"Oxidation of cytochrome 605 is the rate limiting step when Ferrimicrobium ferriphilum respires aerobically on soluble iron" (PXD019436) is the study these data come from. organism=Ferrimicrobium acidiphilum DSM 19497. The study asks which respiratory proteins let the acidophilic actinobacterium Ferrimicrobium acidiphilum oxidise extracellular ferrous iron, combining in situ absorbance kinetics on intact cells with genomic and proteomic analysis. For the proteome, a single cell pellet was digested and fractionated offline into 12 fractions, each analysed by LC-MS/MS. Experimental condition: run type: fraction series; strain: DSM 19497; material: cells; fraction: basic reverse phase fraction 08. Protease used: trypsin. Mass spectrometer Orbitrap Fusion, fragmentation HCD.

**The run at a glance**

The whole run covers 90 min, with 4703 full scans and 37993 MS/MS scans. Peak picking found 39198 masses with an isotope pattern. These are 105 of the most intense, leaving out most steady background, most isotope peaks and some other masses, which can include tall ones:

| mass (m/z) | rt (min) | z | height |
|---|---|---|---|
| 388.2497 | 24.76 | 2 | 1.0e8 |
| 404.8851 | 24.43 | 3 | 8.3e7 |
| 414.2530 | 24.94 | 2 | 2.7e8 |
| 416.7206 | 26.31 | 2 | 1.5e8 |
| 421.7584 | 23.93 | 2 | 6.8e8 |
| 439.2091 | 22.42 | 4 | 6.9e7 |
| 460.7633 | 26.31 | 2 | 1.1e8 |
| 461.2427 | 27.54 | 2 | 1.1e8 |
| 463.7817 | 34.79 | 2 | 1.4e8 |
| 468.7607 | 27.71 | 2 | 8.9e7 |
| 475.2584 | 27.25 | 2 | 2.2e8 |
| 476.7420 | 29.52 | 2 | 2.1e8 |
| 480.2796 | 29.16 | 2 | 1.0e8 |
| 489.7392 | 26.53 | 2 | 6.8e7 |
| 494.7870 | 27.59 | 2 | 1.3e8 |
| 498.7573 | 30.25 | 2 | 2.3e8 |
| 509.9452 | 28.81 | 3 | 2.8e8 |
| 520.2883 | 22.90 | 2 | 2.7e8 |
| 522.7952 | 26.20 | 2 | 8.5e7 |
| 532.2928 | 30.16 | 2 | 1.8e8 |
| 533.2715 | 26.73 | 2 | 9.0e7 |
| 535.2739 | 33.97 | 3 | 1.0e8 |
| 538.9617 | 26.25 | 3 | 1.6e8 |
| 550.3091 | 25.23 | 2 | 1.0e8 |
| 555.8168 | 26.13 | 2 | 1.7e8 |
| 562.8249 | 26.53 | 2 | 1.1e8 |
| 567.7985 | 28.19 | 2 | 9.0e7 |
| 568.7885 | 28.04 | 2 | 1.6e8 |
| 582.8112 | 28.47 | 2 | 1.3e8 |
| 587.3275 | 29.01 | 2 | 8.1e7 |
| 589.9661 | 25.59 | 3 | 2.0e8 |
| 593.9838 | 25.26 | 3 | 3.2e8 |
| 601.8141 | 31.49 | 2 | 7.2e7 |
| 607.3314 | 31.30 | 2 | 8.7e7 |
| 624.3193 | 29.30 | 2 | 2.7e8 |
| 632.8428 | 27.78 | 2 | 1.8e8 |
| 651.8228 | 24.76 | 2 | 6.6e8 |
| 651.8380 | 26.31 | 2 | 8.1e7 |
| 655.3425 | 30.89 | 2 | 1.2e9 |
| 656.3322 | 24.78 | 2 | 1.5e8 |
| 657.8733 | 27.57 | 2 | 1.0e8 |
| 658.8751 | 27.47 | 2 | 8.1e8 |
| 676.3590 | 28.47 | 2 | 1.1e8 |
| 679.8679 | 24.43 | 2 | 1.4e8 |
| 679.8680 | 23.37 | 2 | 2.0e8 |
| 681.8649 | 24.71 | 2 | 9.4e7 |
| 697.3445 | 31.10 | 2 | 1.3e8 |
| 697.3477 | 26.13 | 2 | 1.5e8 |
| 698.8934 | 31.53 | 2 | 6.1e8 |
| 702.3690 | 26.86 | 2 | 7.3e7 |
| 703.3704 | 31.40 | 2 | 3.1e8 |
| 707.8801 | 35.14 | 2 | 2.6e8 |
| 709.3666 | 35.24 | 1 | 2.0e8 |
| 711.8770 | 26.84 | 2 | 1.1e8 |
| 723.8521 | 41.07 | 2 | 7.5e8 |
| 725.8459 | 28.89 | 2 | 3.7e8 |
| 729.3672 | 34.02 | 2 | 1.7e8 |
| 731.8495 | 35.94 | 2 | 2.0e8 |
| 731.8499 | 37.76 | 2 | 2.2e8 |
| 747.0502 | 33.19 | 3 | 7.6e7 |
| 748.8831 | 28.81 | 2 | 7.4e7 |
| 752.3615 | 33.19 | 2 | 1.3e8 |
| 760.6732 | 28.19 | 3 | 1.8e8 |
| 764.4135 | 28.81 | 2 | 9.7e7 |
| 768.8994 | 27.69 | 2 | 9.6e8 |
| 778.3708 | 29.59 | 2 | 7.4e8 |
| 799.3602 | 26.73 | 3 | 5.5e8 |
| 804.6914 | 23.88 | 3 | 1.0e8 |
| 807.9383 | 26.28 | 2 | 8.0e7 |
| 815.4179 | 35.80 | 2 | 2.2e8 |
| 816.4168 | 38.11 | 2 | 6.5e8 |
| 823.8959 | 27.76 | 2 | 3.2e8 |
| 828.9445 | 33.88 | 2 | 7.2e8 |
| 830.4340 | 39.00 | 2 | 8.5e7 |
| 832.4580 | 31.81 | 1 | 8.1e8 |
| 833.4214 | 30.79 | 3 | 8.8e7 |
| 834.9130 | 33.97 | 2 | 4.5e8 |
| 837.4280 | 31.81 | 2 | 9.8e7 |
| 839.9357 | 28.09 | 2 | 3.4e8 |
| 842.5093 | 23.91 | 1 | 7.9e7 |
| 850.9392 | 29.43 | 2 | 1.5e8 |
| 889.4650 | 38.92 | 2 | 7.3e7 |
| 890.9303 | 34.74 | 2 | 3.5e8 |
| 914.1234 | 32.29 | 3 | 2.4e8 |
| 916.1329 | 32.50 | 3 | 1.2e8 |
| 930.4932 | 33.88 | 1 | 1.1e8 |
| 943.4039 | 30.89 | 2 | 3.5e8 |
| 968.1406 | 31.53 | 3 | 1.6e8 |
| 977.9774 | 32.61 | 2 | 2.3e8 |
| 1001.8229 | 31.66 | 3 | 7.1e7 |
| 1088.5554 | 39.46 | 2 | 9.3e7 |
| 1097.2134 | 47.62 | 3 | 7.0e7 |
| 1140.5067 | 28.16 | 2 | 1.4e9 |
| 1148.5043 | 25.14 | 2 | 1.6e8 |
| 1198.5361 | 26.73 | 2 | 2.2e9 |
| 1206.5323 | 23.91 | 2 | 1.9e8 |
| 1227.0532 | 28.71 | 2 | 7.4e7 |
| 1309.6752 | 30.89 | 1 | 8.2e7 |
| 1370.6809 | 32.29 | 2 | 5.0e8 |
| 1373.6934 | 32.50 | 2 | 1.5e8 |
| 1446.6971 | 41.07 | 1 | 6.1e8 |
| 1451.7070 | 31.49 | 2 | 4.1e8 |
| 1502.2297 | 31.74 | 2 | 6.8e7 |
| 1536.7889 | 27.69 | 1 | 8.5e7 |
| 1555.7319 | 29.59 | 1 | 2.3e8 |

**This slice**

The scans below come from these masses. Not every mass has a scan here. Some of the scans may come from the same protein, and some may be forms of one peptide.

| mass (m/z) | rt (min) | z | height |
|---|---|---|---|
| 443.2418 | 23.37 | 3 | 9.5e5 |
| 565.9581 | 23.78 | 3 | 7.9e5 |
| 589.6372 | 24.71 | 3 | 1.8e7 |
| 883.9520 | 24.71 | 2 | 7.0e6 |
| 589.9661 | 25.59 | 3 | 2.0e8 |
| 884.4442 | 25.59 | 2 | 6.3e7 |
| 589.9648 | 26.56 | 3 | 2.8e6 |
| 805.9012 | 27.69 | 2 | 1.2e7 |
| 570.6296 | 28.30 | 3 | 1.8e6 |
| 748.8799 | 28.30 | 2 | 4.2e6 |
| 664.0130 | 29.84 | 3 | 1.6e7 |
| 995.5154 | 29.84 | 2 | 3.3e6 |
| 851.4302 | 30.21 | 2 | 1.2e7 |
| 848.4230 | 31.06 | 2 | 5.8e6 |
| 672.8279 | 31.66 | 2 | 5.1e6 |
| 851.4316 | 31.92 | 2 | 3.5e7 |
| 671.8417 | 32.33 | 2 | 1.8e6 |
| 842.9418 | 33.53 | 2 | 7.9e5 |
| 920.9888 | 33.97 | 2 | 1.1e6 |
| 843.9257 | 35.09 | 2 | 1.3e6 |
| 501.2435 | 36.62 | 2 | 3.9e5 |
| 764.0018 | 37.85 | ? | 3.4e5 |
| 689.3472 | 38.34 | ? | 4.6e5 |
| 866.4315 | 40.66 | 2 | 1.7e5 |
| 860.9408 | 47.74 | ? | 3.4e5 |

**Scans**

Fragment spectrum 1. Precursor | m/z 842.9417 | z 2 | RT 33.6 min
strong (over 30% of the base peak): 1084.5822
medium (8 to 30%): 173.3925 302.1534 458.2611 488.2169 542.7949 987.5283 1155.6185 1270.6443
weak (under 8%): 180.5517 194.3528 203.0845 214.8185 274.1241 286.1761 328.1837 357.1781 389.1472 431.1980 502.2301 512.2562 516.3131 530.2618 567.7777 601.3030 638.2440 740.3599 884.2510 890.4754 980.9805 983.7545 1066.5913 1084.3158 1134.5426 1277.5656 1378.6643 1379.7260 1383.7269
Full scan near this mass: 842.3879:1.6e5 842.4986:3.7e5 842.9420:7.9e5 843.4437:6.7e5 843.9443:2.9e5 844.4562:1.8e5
Proposed peptide: MAVLDAPPGMSVQQIK
Confidence: 99%
Protein: Phage tail sheath protein (FEAC_28460, A0A0D8FR14)
Fragment assignments:
203.0845 → b(2)
302.1534 → b(3)
328.1837 → internal VLD
512.2562 → b(5)-18
516.3131 → y(4)
530.2618 → b(5)
542.7949 → y(10)(2+)
601.3030 → b(6)
890.4754 → y(8)
987.5283 → y(9)
1084.5822 → y(10)
1155.6185 → y(11)
1270.6443 → y(12)
1383.7269 → y(13)

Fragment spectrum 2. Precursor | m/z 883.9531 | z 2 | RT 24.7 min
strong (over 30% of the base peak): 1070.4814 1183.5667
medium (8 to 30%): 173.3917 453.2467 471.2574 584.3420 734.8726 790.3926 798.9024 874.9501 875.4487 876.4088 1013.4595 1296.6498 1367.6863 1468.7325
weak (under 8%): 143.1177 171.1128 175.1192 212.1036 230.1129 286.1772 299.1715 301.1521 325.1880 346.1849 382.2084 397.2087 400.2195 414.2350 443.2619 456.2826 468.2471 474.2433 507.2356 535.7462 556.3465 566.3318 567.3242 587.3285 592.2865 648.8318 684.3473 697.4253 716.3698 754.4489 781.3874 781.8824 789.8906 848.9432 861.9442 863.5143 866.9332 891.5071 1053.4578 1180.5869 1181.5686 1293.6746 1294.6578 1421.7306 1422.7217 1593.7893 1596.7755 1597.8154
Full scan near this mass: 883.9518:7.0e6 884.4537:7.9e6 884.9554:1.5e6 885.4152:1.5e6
Proposed peptide: AVQTALIGHC[Carbamidomethyl]ELQGNR
Confidence: 99%
Protein: Phage tail sheath protein (FEAC_28460, A0A0D8FR14)
Fragment assignments:
143.1177 → a(2)
171.1128 → b(2)
175.1192 → y(1)
212.1036 → internal QT-18
230.1129 → internal QT
286.1772 → internal TAL
299.1715 → b(3)
301.1521 → internal QTA
346.1849 → y(3)
382.2084 → b(4)-18
400.2195 → b(4)
414.2350 → internal QTAL
443.2619 → a(5)
453.2467 → b(5)-18
471.2574 → b(5)
474.2433 → y(4)
507.2356 → y(8)(2+)
535.7462 → y(9)(2+)
556.3465 → a(6)
566.3318 → b(6)-18
584.3420 → b(6)
587.3285 → y(5)
592.2865 → y(10)(2+)
648.8318 → y(11)(2+)
684.3473 → y(12)(2+)
697.4253 → b(7)
716.3698 → y(6)
734.8726 → y(13)(2+)
754.4489 → b(8)
789.8906 → y(14)-18(2+)
790.3926 → y(14)-17(2+)
798.9024 → y(14)(2+)
863.5143 → a(9)
874.9501 → precursor-18(2+)
875.4487 → precursor-17(2+)
876.4088 → y(7)
891.5071 → b(9)
1013.4595 → y(8)
1053.4578 → y(9)-17
1070.4814 → y(9)
1180.5869 → b(11)
1183.5667 → y(10)
1293.6746 → b(12)
1296.6498 → y(11)
1367.6863 → y(12)
1421.7306 → b(13)
1422.7217 → b(13) 13C
1468.7325 → y(13)

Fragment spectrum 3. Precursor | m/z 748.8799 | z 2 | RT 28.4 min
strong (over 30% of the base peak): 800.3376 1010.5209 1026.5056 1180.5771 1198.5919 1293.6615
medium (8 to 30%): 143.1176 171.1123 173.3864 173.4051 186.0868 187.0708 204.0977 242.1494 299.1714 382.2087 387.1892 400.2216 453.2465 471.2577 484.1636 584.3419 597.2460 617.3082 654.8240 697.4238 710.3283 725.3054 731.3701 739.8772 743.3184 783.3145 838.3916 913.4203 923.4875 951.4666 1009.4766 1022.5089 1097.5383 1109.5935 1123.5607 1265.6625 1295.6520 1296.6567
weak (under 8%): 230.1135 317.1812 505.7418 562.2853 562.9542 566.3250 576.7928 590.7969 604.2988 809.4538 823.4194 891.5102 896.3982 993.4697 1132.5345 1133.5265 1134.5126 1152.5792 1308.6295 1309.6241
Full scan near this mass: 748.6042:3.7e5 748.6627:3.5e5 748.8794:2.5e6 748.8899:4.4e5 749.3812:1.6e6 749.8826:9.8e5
Against scan 2, this peptide measures about 270.15 Da lighter. Recurring here: that scan's b(3), b(4), b(5), b(6), b(7), b(9), b(11) and b(12). Shifted by that mass: scan 2's y(4) to 204.0977 (y(2) here), y(5) to 317.1812 (y(3) here), y(8) to 743.3184 (y(6) here), y(9) to 800.3376 (y(7) here), y(10) to 913.4203 (y(8) here).
Proposed peptide: AVQTALIGHC[Carbamidomethyl]ELQG
Confidence: 99%
Protein: Phage tail sheath protein (FEAC_28460, A0A0D8FR14)
Fragment assignments:
143.1176 → a(2)
171.1123 → b(2)
186.0868 → y(2)-18
187.0708 → y(2)-17
204.0977 → y(2)
230.1135 → internal QT
242.1494 → internal LQ
299.1714 → b(3)
317.1812 → y(3)
382.2087 → b(4)-18
400.2216 → b(4)
453.2465 → b(5)-18
471.2577 → b(5)
484.1636 → internal GHC[Carbamidomethyl]E
566.3250 → b(6)-18
584.3419 → b(6)
590.7969 → b(11)(2+)
654.8240 → y(12)-18(2+)
697.4238 → b(7)
725.3054 → y(6)-18
739.8772 → precursor-18(2+)
743.3184 → y(6)
783.3145 → y(7)-17
800.3376 → y(7)
891.5102 → b(9)
896.3982 → y(8)-17
913.4203 → y(8)
1009.4766 → y(9)-17
1026.5056 → y(9)
1097.5383 → y(10)
1152.5792 → a(11)
1180.5771 → b(11)
1198.5919 → y(11)
1265.6625 → a(12)
1293.6615 → b(12)
1308.6295 → y(12)-18
1309.6241 → y(12)-17

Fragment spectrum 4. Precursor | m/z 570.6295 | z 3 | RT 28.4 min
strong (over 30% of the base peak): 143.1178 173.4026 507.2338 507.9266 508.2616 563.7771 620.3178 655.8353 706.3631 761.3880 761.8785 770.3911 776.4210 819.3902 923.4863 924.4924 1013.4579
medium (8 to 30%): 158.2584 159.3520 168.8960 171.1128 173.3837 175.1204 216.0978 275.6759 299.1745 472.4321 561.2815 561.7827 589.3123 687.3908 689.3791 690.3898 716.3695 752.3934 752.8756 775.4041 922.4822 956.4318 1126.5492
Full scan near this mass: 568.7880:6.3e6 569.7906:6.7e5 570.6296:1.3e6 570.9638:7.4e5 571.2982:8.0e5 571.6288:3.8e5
Compared with scan 2, the neutral mass is about 57.02 Da lighter. Shared peaks include scan 2's b(2), b(3), y(1) and y(6). Moved by the same mass, divided by the ion's charge: that scan's y(7) to 819.3902, y(8) to 956.4318, y(9) to 1013.4579, y(9)(2+) to 507.2338, y(10) to 1126.5492.
Proposed peptide: AVQTALIGHCELQGNR
Confidence: 99%
Protein: Phage tail sheath protein (FEAC_28460, A0A0D8FR14)
Fragment assignments:
143.1178 → a(2)
171.1128 → b(2)
175.1204 → y(1)
299.1745 → b(3)
507.2338 → y(9)(2+)
563.7771 → y(10)(2+)
620.3178 → y(11)(2+)
655.8353 → y(12)(2+)
706.3631 → y(13)(2+)
716.3695 → y(6)
761.3880 → y(14)-18(2+)
761.8785 → y(14)-17(2+)
770.3911 → y(14)(2+)
819.3902 → y(7)
956.4318 → y(8)
1013.4579 → y(9)
1126.5492 → y(10)

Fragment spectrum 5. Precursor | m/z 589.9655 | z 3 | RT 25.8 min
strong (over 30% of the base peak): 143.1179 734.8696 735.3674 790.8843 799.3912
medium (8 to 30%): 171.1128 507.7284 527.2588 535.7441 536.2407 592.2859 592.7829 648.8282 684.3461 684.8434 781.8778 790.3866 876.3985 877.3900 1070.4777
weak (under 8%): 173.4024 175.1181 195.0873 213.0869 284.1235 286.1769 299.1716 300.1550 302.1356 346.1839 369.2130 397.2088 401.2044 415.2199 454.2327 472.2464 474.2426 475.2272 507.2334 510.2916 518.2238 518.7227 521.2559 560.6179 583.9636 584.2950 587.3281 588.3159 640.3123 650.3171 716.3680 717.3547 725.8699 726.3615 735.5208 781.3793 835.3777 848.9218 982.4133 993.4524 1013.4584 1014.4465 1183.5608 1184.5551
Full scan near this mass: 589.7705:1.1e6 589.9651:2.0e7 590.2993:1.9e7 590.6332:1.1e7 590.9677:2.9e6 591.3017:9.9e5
Against scan 2, the neutral mass is about 0.98 Da heavier. Recurring here: that scan's y(8)(2+), y(9), y(9)(2+), y(10), y(10)(2+), y(11)(2+), y(12)(2+) and y(13)(2+). Shifted by that mass, divided by the ion's charge: scan 2's b(3) to 300.1550, b(4) to 401.2044, y(14)(2+) to 799.3912.
Proposed peptide: AVQ[Deamidated]TALIGHC[Carbamidomethyl]ELQGNR
Confidence: 98%
Protein: Phage tail sheath protein (FEAC_28460, A0A0D8FR14)
Fragment assignments:
143.1179 → a(2)
171.1128 → b(2)
175.1181 → y(1)
195.0873 → internal GH
284.1235 → internal Q[Deamidated]TA-18
286.1769 → internal TAL
299.1716 → internal LQG
300.1550 → b(3)
302.1356 → internal Q[Deamidated]TA
346.1839 → y(3)
401.2044 → b(4)
415.2199 → internal Q[Deamidated]TAL
454.2327 → b(5)-18
474.2426 → y(4)
507.2334 → y(8)(2+)
535.7441 → y(9)(2+)
536.2407 → y(9)(2+) 13C
583.9636 → precursor-18(3+)
584.2950 → precursor-17(3+)
587.3281 → y(5)
592.2859 → y(10)(2+)
592.7829 → y(10)(2+) 13C
640.3123 → y(11)-17(2+)
648.8282 → y(11)(2+)
684.3461 → y(12)(2+)
684.8434 → y(12)(2+) 13C
716.3680 → y(6)
725.8699 → y(13)-18(2+)
726.3615 → y(13)-17(2+)
734.8696 → y(13)(2+)
735.3674 → y(13)(2+) 13C
790.3866 → y(14)-18(2+)
790.8843 → y(14)-17(2+)
799.3912 → y(14)(2+)
848.9218 → y(15)(2+)
876.3985 → y(7)
1013.4584 → y(8)
1070.4777 → y(9)
1183.5608 → y(10)
1184.5551 → y(10) 13C

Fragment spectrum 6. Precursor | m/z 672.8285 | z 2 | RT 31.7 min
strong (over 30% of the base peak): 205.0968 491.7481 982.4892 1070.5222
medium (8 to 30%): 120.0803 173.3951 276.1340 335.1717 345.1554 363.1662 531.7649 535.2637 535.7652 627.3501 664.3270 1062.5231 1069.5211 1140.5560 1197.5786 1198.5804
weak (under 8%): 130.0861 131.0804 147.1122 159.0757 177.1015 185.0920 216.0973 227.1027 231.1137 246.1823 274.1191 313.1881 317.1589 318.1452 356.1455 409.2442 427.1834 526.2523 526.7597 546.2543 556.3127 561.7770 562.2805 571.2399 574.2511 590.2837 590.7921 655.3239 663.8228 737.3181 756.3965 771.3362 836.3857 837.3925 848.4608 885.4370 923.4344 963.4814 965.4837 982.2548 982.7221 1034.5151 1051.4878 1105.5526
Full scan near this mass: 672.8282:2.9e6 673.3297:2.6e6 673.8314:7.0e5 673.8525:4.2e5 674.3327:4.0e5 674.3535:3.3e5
Proposed peptide: FGASPEEAFYVK
Confidence: 99%
Protein: Phage tail sheath protein (FEAC_28460, A0A0D8FR14)
Fragment assignments:
120.0803 → F immonium
130.0861 → y(1)-17
131.0804 → internal AS-28
147.1122 → y(1)
159.0757 → internal AS
177.1015 → a(2)
185.0920 → internal SP
205.0968 → b(2)
216.0973 → internal GAS
227.1027 → internal PE
246.1823 → y(2)
276.1340 → b(3)
335.1717 → a(4)
345.1554 → b(4)-18
356.1455 → internal PEE
363.1662 → b(4)
409.2442 → y(3)
427.1834 → internal PEEA
491.7481 → y(8)(2+)
535.2637 → y(9)(2+)
535.7652 → y(9)(2+) 13C
556.3127 → y(4)
561.7770 → y(10)-18(2+)
574.2511 → internal PEEAF
590.2837 → y(11)-18(2+)
627.3501 → y(5)
663.8228 → precursor-18(2+)
737.3181 → internal PEEAFY
756.3965 → y(6)
771.3362 → b(8)-18
885.4370 → y(7)
982.4892 → y(8)
1069.5211 → y(9)
1070.5222 → y(9) 13C
1140.5560 → y(10)
1197.5786 → y(11)
1198.5804 → y(11) 13C

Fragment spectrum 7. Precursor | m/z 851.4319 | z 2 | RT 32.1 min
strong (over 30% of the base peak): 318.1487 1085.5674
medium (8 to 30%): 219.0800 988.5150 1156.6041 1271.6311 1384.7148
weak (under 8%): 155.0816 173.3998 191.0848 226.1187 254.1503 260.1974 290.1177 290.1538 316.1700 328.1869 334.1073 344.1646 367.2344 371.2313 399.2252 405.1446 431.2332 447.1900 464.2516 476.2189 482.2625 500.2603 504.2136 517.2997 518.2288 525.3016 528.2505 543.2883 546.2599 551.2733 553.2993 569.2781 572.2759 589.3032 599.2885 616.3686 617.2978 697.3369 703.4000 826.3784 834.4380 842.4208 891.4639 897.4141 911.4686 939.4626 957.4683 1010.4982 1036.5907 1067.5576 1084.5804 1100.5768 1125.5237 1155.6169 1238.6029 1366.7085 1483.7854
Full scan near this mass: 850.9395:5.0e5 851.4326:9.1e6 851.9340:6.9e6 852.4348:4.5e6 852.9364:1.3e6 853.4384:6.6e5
Proposed peptide: M[Oxidation]AVLDAPPGMSVQ[Deamidated]QIK
Confidence: 50%
Lower-ranked matches: M[Oxidation]AVLDAPPGMSVQQ[Deamidated]IK (confidence 45%)
Protein: Phage tail sheath protein (FEAC_28460, A0A0D8FR14)
Fragment assignments (top candidate):
155.0816 → b(2)-64
191.0848 → a(2)
219.0800 → b(2)
254.1503 → b(3)-64
260.1974 → y(2)
290.1538 → a(3)
318.1487 → b(3)
328.1869 → internal VLD
367.2344 → b(4)-64
371.2313 → y(3)-17
399.2252 → internal AVLD
431.2332 → b(4)
447.1900 → internal MSVQ[Deamidated]
482.2625 → b(5)-64
517.2997 → y(4)
528.2505 → b(5)-18
543.2883 → y(10)(2+)
546.2599 → b(5)
553.2993 → b(6)-64
569.2781 → internal PPGMSV
589.3032 → a(6)
599.2885 → b(6)-18
616.3686 → y(5)
617.2978 → b(6)
703.4000 → y(6)
834.4380 → y(7)
842.4208 → precursor-18(2+)
891.4639 → y(8)
988.5150 → y(9)
1067.5576 → y(10)-18
1085.5674 → y(10)
1156.6041 → y(11)
1271.6311 → y(12)
1366.7085 → y(13)-18
1384.7148 → y(13)
1483.7854 → y(14)

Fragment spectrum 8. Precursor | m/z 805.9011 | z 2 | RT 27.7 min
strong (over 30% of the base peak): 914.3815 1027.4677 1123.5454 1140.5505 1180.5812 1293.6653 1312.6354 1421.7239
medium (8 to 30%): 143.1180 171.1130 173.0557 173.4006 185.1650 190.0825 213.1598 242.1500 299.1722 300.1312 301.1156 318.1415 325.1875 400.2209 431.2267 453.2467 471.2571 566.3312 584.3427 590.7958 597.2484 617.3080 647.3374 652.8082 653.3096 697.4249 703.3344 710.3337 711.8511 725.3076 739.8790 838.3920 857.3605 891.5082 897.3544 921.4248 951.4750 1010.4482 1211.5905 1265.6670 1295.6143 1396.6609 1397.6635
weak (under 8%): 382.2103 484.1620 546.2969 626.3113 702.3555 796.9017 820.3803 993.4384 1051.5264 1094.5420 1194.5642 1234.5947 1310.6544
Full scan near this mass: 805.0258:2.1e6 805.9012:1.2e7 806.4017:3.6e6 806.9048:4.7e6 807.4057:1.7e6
Compared with scan 4, the neutral mass is about 99.08 Da lighter. The peaks in common include scan 4's b(2) and b(3). Moved by the same mass: that scan's y(8) to 857.3605 (y(7) here), y(9) to 914.3815 (y(8) here), y(10) to 1027.4677 (y(9) here).
Proposed peptide: AVQTALIGHC[Carbamidomethyl]ELQGN
Confidence: 99%
Protein: Phage tail sheath protein (FEAC_28460, A0A0D8FR14)
Fragment assignments:
143.1180 → a(2)
171.1130 → b(2)
173.0557 → y(2)-17
190.0825 → y(2)
242.1500 → internal LQ
299.1722 → b(3)
300.1312 → y(3)-18
301.1156 → y(3)-17
318.1415 → y(3)
382.2103 → b(4)-18
400.2209 → b(4)
431.2267 → y(4)
453.2467 → b(5)-18
471.2571 → b(5)
484.1620 → internal GHC[Carbamidomethyl]E
566.3312 → b(6)-18
584.3427 → b(6)
590.7958 → b(11)(2+)
647.3374 → b(12)(2+)
697.4249 → b(7)
702.3555 → b(13)-18(2+)
711.8511 → y(13)-18(2+)
739.8790 → b(14)(2+)
796.9017 → precursor-18(2+)
857.3605 → y(7)
891.5082 → b(9)
897.3544 → y(8)-17
914.3815 → y(8)
1010.4482 → y(9)-17
1027.4677 → y(9)
1140.5505 → y(10)
1180.5812 → b(11)
1194.5642 → y(11)-17
1211.5905 → y(11)
1265.6670 → a(12)
1293.6653 → b(12)
1295.6143 → y(12)-17
1312.6354 → y(12)
1421.7239 → b(13)

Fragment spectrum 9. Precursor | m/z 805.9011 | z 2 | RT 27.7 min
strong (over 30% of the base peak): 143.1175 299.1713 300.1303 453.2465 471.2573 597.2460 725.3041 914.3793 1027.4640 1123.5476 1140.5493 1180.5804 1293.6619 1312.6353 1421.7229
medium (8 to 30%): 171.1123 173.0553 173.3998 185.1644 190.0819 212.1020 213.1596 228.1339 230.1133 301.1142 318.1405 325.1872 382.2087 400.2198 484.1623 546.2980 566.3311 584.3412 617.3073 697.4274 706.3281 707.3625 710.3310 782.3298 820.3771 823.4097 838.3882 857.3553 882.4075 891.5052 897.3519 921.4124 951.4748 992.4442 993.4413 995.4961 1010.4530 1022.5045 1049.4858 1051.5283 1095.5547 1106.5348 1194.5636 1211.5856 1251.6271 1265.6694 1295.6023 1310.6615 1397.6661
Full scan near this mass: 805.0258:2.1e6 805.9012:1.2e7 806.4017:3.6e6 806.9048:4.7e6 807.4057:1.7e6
The same precursor as scan 8 and at about the same time. The peaks in common include that scan's y(2), y(3), y(7), y(8), y(9), y(10), y(11) and y(12).
Proposed peptide: AVQTALIGHC[Carbamidomethyl]ELQGN
Confidence: 99%
Protein: Phage tail sheath protein (FEAC_28460, A0A0D8FR14)
Fragment assignments:
143.1175 → a(2)
171.1123 → b(2)
173.0553 → y(2)-17
190.0819 → y(2)
212.1020 → internal QT-18
228.1339 → internal VQ
230.1133 → internal QT
299.1713 → b(3)
300.1303 → y(3)-18
301.1142 → y(3)-17
318.1405 → y(3)
382.2087 → b(4)-18
400.2198 → b(4)
453.2465 → b(5)-18
471.2573 → b(5)
484.1623 → internal GHC[Carbamidomethyl]E
566.3311 → b(6)-18
584.3412 → b(6)
697.4274 → b(7)
857.3553 → y(7)
891.5052 → b(9)
897.3519 → y(8)-17
914.3793 → y(8)
1027.4640 → y(9)
1051.5283 → b(10)
1140.5493 → y(10)
1180.5804 → b(11)
1194.5636 → y(11)-17
1211.5856 → y(11)
1265.6694 → a(12)
1293.6619 → b(12)
1295.6023 → y(12)-17
1312.6353 → y(12)
1421.7229 → b(13)

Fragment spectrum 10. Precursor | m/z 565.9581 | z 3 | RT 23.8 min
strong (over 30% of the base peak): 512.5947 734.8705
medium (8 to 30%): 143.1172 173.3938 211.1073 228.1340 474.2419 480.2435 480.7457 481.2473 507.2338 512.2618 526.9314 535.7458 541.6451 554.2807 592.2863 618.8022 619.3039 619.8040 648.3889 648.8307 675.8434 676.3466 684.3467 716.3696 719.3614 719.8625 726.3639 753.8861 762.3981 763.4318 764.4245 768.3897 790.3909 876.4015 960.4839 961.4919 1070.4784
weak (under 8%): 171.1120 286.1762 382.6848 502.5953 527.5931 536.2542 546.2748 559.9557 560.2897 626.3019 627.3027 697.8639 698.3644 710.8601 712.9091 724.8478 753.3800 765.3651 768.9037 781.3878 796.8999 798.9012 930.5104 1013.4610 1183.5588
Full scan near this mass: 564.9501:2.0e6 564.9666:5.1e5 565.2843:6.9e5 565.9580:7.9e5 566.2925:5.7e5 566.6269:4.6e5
Relative to scan 2, this peptide measures about 71.04 Da lighter. Recurring here: scan 2's y(9), y(9)(2+), y(10), y(10)(2+), y(11)(2+), y(12)(2+), y(13)(2+) and y(14)(2+). Moved by the same mass: scan 2's b(3) to 228.1340 (b(2) here).
Proposed peptide: VQTALIGHC[Carbamidomethyl]ELQGNR
Confidence: 99%
Protein: Phage tail sheath protein (FEAC_28460, A0A0D8FR14)
Fragment assignments:
143.1172 → internal IG-28
171.1120 → internal IG
211.1073 → b(2)-17
228.1340 → b(2)
286.1762 → internal TAL
474.2419 → y(4)
507.2338 → y(8)(2+)
535.7458 → y(9)(2+)
546.2748 → b(10)-18(2+)
559.9557 → precursor-18(3+)
560.2897 → precursor-18(3+) 13C
592.2863 → y(10)(2+)
648.8307 → y(11)(2+)
675.8434 → b(12)(2+)
676.3466 → b(12)(2+) 13C
684.3467 → y(12)(2+)
698.3644 → y(6)-18
716.3696 → y(6)
726.3639 → y(13)-17(2+)
734.8705 → y(13)(2+)
790.3909 → y(14)-17(2+)
798.9012 → y(14)(2+)
876.4015 → y(7)
1013.4610 → y(8)
1070.4784 → y(9)
1183.5588 → y(10)

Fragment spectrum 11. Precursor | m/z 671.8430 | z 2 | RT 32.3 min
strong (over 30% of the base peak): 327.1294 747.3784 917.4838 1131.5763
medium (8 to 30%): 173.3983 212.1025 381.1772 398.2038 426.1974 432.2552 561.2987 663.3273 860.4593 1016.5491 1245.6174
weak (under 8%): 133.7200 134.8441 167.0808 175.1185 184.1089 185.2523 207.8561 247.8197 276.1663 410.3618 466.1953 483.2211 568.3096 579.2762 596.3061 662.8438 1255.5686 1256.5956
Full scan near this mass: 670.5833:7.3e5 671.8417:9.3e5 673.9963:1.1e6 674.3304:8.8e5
Proposed peptide: PNDVGLWEGVTR
Confidence: 99%
Protein: Phage tail sheath protein (FEAC_28460, A0A0D8FR14)
Fragment assignments:
175.1185 → y(1)
184.1089 → a(2)
212.1025 → b(2)
276.1663 → y(2)
327.1294 → b(3)
398.2038 → a(4)
426.1974 → b(4)
432.2552 → y(4)
466.1953 → b(5)-17
483.2211 → b(5)
561.2987 → y(5)
568.3096 → a(6)
579.2762 → b(6)-17
596.3061 → b(6)
663.3273 → precursor-17(2+)
747.3784 → y(6)
860.4593 → y(7)
917.4838 → y(8)
1016.5491 → y(9)
1131.5763 → y(10)
1245.6174 → y(11)

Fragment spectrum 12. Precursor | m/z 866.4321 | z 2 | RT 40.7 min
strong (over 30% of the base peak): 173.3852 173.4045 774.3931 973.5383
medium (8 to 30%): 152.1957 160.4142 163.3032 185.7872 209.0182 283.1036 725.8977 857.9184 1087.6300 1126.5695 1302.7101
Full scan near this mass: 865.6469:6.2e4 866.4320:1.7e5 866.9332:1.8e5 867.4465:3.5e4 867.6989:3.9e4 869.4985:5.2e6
Proposed peptide: [Gln->pyro-Glu]-QNGFTDIAKEVIEER
Confidence: 90%
Protein: 3-hydroxybutyryl-CoA dehydrogenase (fadB23, A0A0D8FX34)
Fragment assignments:
283.1036 → b(3)
774.3931 → y(6)
857.9184 → precursor-17(2+)
973.5383 → y(8)
1302.7101 → y(11)

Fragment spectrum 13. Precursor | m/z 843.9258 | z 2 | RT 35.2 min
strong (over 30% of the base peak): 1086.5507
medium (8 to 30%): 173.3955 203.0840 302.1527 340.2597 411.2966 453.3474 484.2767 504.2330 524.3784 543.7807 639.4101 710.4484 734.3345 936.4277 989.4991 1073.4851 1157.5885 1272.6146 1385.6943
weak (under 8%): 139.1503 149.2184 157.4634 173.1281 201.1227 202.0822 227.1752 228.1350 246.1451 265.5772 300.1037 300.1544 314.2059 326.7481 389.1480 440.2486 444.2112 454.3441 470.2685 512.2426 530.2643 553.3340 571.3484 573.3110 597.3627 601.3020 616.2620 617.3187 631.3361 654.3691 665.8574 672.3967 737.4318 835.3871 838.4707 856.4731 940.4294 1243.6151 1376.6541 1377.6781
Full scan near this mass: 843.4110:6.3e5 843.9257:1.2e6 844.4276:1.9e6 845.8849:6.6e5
Relative to scan 1, this peptide measures about 1.97 Da heavier. The peaks in common include scan 1's b(2), b(3), b(5) and b(6). Shifted by that mass, divided by the ion's charge: scan 1's y(9) to 989.4991, y(10) to 1086.5507, y(10)(2+) to 543.7807, y(11) to 1157.5885, y(12) to 1272.6146.
Proposed peptide: MAVLDAPPGMSVQ[Deamidated]Q[Deamidated]IK
Confidence: 80%
Protein: Phage tail sheath protein (FEAC_28460, A0A0D8FR14), if the peptide is right
Fragment assignments:
203.0840 → b(2)
300.1544 → internal LDA
302.1527 → b(3)
530.2643 → b(5)
543.7807 → y(10)(2+)
573.3110 → a(6)
601.3020 → b(6)
989.4991 → y(9)
1086.5507 → y(10)
1157.5885 → y(11)
1272.6146 → y(12)
1385.6943 → y(13)

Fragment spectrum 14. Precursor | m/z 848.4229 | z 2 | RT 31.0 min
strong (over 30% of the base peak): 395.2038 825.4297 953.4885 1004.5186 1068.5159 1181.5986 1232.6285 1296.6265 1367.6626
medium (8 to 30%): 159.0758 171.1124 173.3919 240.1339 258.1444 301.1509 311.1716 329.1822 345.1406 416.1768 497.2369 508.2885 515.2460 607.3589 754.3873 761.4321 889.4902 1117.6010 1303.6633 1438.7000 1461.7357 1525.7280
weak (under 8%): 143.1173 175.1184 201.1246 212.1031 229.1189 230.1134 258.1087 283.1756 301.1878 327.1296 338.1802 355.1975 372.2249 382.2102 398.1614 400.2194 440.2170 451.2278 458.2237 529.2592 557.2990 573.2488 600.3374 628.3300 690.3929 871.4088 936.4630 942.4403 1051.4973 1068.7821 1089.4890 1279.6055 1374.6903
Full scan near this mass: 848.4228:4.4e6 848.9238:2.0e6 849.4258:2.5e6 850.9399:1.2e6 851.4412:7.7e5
Proposed peptide: VASAADIDQAM[Oxidation]VLGYR
Confidence: 99%
Protein: 3-hydroxybutyryl-CoA dehydrogenase (fadB23, A0A0D8FX34)
Fragment assignments:
143.1173 → a(2)
159.0758 → internal AS
171.1124 → b(2)
175.1184 → y(1)
201.1246 → internal DI-28
212.1031 → internal ASA-18
229.1189 → internal DI
230.1134 → internal ASA
240.1339 → b(3)-18
258.1087 → internal AAD
258.1444 → b(3)
301.1509 → internal ASAA
301.1878 → a(4)
311.1716 → b(4)-18
329.1822 → b(4)
338.1802 → y(2)
345.1406 → internal SAAD
372.2249 → a(5)
382.2102 → b(5)-18
395.2038 → y(3)
400.2194 → b(5)
497.2369 → b(6)-18
508.2885 → y(4)
515.2460 → b(6)
600.3374 → a(7)
607.3589 → y(5)
628.3300 → b(7)
690.3929 → y(6)-64
754.3873 → y(6)
761.4321 → y(7)-64
825.4297 → y(7)
871.4088 → b(9)
889.4902 → y(8)-64
936.4630 → y(8)-17
953.4885 → y(8)
1004.5186 → y(9)-64
1051.4973 → y(9)-17
1068.5159 → y(9)
1089.4890 → b(11)
1117.6010 → y(10)-64
1181.5986 → y(10)
1232.6285 → y(11)-64
1279.6055 → y(11)-17
1296.6265 → y(11)
1303.6633 → y(12)-64
1367.6626 → y(12)
1438.7000 → y(13)
1461.7357 → y(14)-64
1525.7280 → y(14)

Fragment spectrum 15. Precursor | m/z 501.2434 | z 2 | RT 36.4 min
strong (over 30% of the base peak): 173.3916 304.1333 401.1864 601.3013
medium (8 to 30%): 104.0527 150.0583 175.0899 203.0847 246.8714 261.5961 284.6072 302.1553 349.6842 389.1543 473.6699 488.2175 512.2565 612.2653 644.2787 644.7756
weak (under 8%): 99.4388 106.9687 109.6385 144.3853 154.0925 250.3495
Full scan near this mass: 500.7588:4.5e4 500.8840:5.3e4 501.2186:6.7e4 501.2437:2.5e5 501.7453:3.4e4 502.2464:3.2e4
Against scan 1, this peptide measures about 683.40 Da lighter. The peaks in common include scan 1's b(2), b(3) and b(6). Moved by the same mass: that scan's y(9) to 304.1333 (y(3) here), y(10) to 401.1864 (y(4) here).
Proposed peptide: MAVLDAPPGM
Confidence: 99%
Protein: Phage tail sheath protein (FEAC_28460, A0A0D8FR14)
Fragment assignments:
104.0527 → M immonium
150.0583 → y(1)
175.0899 → a(2)
203.0847 → b(2)
302.1553 → b(3)
304.1333 → y(3)
401.1864 → y(4)
512.2565 → b(5)-18
601.3013 → b(6)

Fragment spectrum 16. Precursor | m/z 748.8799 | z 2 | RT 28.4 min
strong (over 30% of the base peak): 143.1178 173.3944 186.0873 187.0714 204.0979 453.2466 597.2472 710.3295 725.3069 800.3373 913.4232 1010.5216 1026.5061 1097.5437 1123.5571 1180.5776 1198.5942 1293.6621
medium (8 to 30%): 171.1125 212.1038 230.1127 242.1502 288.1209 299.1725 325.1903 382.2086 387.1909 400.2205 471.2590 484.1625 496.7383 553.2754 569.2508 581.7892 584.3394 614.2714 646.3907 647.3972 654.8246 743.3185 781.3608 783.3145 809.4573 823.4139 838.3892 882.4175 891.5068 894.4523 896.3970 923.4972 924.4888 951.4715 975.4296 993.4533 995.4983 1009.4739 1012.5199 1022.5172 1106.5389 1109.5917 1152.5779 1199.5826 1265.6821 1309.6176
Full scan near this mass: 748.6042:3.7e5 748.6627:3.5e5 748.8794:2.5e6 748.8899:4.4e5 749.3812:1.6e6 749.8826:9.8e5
Same precursor as scan 3 and at about the same time. Shared peaks include scan 3's b(12), y(2), y(6), y(7), y(8), y(9), y(10) and y(11).
Proposed peptide: AVQTALIGHC[Carbamidomethyl]ELQG
Confidence: 99%
Protein: Phage tail sheath protein (FEAC_28460, A0A0D8FR14)
Fragment assignments:
143.1178 → a(2)
171.1125 → b(2)
186.0873 → y(2)-18
187.0714 → y(2)-17
204.0979 → y(2)
212.1038 → internal QT-18
230.1127 → internal QT
242.1502 → internal LQ
299.1725 → b(3)
382.2086 → b(4)-18
400.2205 → b(4)
453.2466 → b(5)-18
471.2590 → b(5)
484.1625 → internal GHC[Carbamidomethyl]E
581.7892 → b(11)-18(2+)
584.3394 → b(6)
654.8246 → y(12)-18(2+)
725.3069 → y(6)-18
743.3185 → y(6)
783.3145 → y(7)-17
800.3373 → y(7)
891.5068 → b(9)
896.3970 → y(8)-17
913.4232 → y(8)
1009.4739 → y(9)-17
1026.5061 → y(9)
1097.5437 → y(10)
1152.5779 → a(11)
1180.5776 → b(11)
1198.5942 → y(11)
1293.6621 → b(12)
1309.6176 → y(12)-17

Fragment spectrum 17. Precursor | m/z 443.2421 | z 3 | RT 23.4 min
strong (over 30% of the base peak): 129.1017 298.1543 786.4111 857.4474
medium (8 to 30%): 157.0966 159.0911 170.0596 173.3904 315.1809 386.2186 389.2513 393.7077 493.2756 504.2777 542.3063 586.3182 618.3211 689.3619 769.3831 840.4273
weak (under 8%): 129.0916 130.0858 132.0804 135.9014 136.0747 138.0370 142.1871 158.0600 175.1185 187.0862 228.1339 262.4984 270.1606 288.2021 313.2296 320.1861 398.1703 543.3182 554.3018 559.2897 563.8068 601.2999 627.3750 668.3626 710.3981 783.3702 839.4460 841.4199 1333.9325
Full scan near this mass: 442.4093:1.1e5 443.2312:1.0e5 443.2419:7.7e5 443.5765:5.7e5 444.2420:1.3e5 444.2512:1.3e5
Proposed peptide: GVWKAPANDTIR
Confidence: 99%
Protein: Phage tail sheath protein (FEAC_28460, A0A0D8FR14)
Fragment assignments:
129.1017 → a(2)
157.0966 → b(2)
159.0911 → W immonium
175.1185 → y(1)
288.2021 → y(2)
315.1809 → a(3)
320.1861 → b(6)(2+)
386.2186 → internal WKA
389.2513 → y(3)
393.7077 → y(7)(2+)
398.1703 → internal PAND
493.2756 → y(9)(2+)
504.2777 → y(4)
542.3063 → b(5)
586.3182 → y(10)(2+)
601.2999 → y(5)-17
618.3211 → y(5)
689.3619 → y(6)
710.3981 → b(7)
769.3831 → y(7)-17
786.4111 → y(7)
839.4460 → y(8)-18
840.4273 → y(8)-17
857.4474 → y(8)

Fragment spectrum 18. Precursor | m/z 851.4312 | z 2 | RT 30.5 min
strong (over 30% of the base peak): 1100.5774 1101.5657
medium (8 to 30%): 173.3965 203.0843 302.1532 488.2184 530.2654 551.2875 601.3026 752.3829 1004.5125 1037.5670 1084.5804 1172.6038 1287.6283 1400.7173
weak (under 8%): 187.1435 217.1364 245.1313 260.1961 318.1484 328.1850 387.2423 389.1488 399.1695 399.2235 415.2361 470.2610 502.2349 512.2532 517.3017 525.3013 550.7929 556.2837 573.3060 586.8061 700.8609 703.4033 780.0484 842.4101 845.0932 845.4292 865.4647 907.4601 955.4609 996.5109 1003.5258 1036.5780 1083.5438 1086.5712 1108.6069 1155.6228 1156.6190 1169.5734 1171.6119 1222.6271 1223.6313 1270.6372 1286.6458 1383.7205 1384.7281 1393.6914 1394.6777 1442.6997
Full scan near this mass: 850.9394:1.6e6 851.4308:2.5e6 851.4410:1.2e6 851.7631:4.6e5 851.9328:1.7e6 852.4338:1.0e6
Compared with scan 1, the neutral mass is about 16.98 Da heavier. Shared peaks include scan 1's b(2), b(3), b(5) and b(6). Moved by the same mass, divided by the ion's charge: scan 1's y(8) to 907.4601, y(9) to 1004.5125, y(10) to 1101.5657, y(10)(2+) to 551.2875, y(11) to 1172.6038.
Proposed peptide: MAVLDAPPGM[Oxidation]SVQ[Deamidated]QIK
Confidence: 55%
Lower-ranked matches: MAVLDAPPGM[Oxidation]SVQQ[Deamidated]IK (confidence 40%)
Protein: Phage tail sheath protein (FEAC_28460, A0A0D8FR14)
Fragment assignments (top candidate):
203.0843 → b(2)
260.1961 → y(2)
302.1532 → b(3)
387.2423 → a(4)
389.1488 → internal PGM[Oxidation]S
399.1695 → internal PPGM[Oxidation]
399.2235 → internal AVLD
415.2361 → b(4)
470.2610 → internal VQ[Deamidated]QI
488.2184 → internal PGM[Oxidation]SV
512.2532 → b(5)-18
517.3017 → y(4)
530.2654 → b(5)
551.2875 → y(10)(2+)
573.3060 → a(6)
586.8061 → y(11)(2+)
601.3026 → b(6)
700.8609 → y(13)(2+)
703.4033 → y(6)
907.4601 → y(8)
1004.5125 → y(9)
1037.5670 → y(10)-64
1083.5438 → y(10)-18
1101.5657 → y(10)
1108.6069 → y(11)-64
1172.6038 → y(11)
1223.6313 → y(12)-64
1287.6283 → y(12)
1400.7173 → y(13)

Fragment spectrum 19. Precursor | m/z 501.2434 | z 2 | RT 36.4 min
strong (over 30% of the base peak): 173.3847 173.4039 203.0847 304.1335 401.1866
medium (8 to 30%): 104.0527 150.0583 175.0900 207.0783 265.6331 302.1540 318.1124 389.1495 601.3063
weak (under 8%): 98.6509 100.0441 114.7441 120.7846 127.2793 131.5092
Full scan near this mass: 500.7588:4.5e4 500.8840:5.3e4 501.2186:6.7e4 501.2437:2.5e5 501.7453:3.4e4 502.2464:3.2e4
Same precursor as scan 15 and at about the same time. Recurring here: that scan's b(2), b(3), b(6), y(1), y(3) and y(4).
Proposed peptide: MAVLDAPPGM
Confidence: 99%
Protein: Phage tail sheath protein (FEAC_28460, A0A0D8FR14)
Fragment assignments:
104.0527 → M immonium
150.0583 → y(1)
175.0900 → a(2)
203.0847 → b(2)
207.0783 → y(2)
302.1540 → b(3)
304.1335 → y(3)
401.1866 → y(4)
601.3063 → b(6)

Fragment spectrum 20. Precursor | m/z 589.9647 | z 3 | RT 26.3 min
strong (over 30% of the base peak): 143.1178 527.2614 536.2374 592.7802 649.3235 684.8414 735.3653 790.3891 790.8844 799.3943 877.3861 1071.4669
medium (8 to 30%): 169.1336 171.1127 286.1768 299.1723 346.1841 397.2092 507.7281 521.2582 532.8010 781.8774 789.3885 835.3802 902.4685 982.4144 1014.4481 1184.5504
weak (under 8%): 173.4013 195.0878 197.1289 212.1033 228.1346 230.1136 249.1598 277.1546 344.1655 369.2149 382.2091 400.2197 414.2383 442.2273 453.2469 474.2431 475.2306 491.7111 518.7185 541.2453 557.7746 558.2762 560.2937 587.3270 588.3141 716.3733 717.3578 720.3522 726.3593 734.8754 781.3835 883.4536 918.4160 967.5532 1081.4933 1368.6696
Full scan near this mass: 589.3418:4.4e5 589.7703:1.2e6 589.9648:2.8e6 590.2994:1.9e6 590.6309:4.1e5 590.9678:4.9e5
Same precursor as scan 5 and at about the same time. A modification may sit on another residue here, which would move the fragments between the two sites. Recurring here: that scan's b(2), y(3) and y(14)(2+).
Proposed peptide: AVQTALIGHC[Carbamidomethyl]ELQ[Deamidated]GNR
Confidence: 95%
Protein: Phage tail sheath protein (FEAC_28460, A0A0D8FR14)
Fragment assignments:
143.1178 → a(2)
171.1127 → b(2)
195.0878 → internal GH
212.1033 → internal QT-18
228.1346 → internal VQ
230.1136 → internal QT
286.1768 → internal TAL
299.1723 → b(3)
346.1841 → y(3)
382.2091 → b(4)-18
400.2197 → b(4)
414.2383 → internal QTAL
453.2469 → b(5)-18
475.2306 → y(4)
507.7281 → y(8)(2+)
536.2374 → y(9)(2+)
588.3141 → y(5)
592.7802 → y(10)(2+)
649.3235 → y(11)(2+)
684.8414 → y(12)(2+)
717.3578 → y(6)
726.3593 → y(13)-18(2+)
735.3653 → y(13)(2+)
790.3891 → y(14)-18(2+)
790.8844 → y(14)-17(2+)
799.3943 → y(14)(2+)
877.3861 → y(7)
1014.4481 → y(8)
1071.4669 → y(9)
1184.5504 → y(10)
1368.6696 → y(12)

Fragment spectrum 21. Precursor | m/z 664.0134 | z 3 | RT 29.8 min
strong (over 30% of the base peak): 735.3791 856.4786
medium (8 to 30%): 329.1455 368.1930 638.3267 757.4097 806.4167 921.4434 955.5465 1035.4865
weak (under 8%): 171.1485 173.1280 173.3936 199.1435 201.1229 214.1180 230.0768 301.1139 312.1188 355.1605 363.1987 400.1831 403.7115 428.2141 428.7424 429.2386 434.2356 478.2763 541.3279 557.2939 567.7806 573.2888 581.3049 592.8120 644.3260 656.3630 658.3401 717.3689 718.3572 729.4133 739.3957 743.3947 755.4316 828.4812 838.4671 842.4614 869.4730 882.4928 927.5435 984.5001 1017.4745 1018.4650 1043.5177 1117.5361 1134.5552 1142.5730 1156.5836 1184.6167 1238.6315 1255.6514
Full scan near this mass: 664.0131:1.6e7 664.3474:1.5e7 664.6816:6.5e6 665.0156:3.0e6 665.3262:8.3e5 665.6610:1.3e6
Proposed peptide: SLDKEAIVVNDAPGFATSR
Confidence: 99%
Protein: 3-hydroxybutyryl-CoA dehydrogenase (fadB23, A0A0D8FX34)
Fragment assignments:
171.1485 → internal VV-28
173.1280 → a(2)
199.1435 → internal VV
201.1229 → b(2)
214.1180 → internal VN
230.0768 → internal ND
301.1139 → internal NDA
329.1455 → internal VND
363.1987 → y(3)
368.1930 → y(7)(2+)
400.1831 → internal VNDA
403.7115 → y(8)(2+)
428.2141 → internal VVND
428.7424 → b(8)(2+)
434.2356 → y(4)
478.2763 → b(9)(2+)
567.7806 → y(11)(2+)
573.2888 → b(5)
581.3049 → y(5)
592.8120 → b(11)(2+)
638.3267 → y(6)
644.3260 → b(6)
658.3401 → precursor-17(3+)
717.3689 → y(7)-18
718.3572 → y(7)-17
729.4133 → a(7)
735.3791 → y(7)
739.3957 → b(7)-18
757.4097 → b(7)
806.4167 → y(8)
828.4812 → a(8)
838.4671 → b(8)-18
856.4786 → b(8)
921.4434 → y(9)
955.5465 → b(9)
1017.4745 → y(10)-18
1018.4650 → y(10)-17
1035.4865 → y(10)
1117.5361 → y(11)-17
1134.5552 → y(11)
1184.6167 → b(11)
1238.6315 → b(12)-17
1255.6514 → b(12)

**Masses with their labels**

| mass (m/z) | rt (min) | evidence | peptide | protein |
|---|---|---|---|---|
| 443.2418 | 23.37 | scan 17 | GVWKAPANDTIR | Phage tail sheath protein (A0A0D8FR14) |
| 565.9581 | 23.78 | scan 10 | VQTALIGHC[Carbamidomethyl]ELQGNR | Phage tail sheath protein (A0A0D8FR14) |
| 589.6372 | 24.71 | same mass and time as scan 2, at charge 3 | AVQTALIGHC[Carbamidomethyl]ELQGNR | Phage tail sheath protein (A0A0D8FR14) |
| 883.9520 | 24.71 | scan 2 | AVQTALIGHC[Carbamidomethyl]ELQGNR | Phage tail sheath protein (A0A0D8FR14) |
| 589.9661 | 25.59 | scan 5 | AVQ[Deamidated]TALIGHC[Carbamidomethyl]ELQGNR | Phage tail sheath protein (A0A0D8FR14) |
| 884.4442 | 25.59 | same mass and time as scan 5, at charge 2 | AVQ[Deamidated]TALIGHC[Carbamidomethyl]ELQGNR | Phage tail sheath protein (A0A0D8FR14) |
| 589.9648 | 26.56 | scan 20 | AVQTALIGHC[Carbamidomethyl]ELQ[Deamidated]GNR | Phage tail sheath protein (A0A0D8FR14) |
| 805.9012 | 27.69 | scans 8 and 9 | AVQTALIGHC[Carbamidomethyl]ELQGN | Phage tail sheath protein (A0A0D8FR14) |
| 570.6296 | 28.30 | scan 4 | AVQTALIGHCELQGNR | Phage tail sheath protein (A0A0D8FR14) |
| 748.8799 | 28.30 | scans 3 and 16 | AVQTALIGHC[Carbamidomethyl]ELQG | Phage tail sheath protein (A0A0D8FR14) |
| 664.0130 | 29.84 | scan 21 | SLDKEAIVVNDAPGFATSR | fadB23 |
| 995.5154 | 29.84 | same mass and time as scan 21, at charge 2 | SLDKEAIVVNDAPGFATSR | fadB23 |
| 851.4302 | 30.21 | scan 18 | MAVLDAPPGM[Oxidation]SVQ[Deamidated]QIK (site uncertain) | Phage tail sheath protein (A0A0D8FR14) |
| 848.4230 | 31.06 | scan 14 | VASAADIDQAM[Oxidation]VLGYR | fadB23 |
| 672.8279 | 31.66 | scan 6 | FGASPEEAFYVK | Phage tail sheath protein (A0A0D8FR14) |
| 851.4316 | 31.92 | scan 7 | M[Oxidation]AVLDAPPGMSVQ[Deamidated]QIK (site uncertain) | Phage tail sheath protein (A0A0D8FR14) |
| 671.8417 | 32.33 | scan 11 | PNDVGLWEGVTR | Phage tail sheath protein (A0A0D8FR14) |
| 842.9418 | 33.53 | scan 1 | MAVLDAPPGMSVQQIK | Phage tail sheath protein (A0A0D8FR14) |
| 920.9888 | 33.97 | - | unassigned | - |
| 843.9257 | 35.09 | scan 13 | MAVLDAPPGMSVQ[Deamidated]Q[Deamidated]IK (uncertain) | Phage tail sheath protein (A0A0D8FR14), if the peptide is right |
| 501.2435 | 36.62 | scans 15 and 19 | MAVLDAPPGM | Phage tail sheath protein (A0A0D8FR14) |
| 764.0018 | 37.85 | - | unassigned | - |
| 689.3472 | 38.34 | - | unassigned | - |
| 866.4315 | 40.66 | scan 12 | [Gln->pyro-Glu]-QNGFTDIAKEVIEER | fadB23 |
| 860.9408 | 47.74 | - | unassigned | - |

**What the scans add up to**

- Scans 1, 2, 3, 4, 5, 6, 7, 8, 9, 10, 11, 15, 16, 17, 18, 19 and 20: 9 peptides of Phage tail sheath protein (FEAC_28460, A0A0D8FR14). These scans cover residues 269-300, 355-366, 440-451 and 467-478 of its 521 residues. Scan 13 may belong here too.
- Scans 12, 14 and 21: 3 peptides of 3-hydroxybutyryl-CoA dehydrogenase (fadB23, A0A0D8FX34). These scans cover residues 42-56, 159-177 and 194-209 of its 267 residues.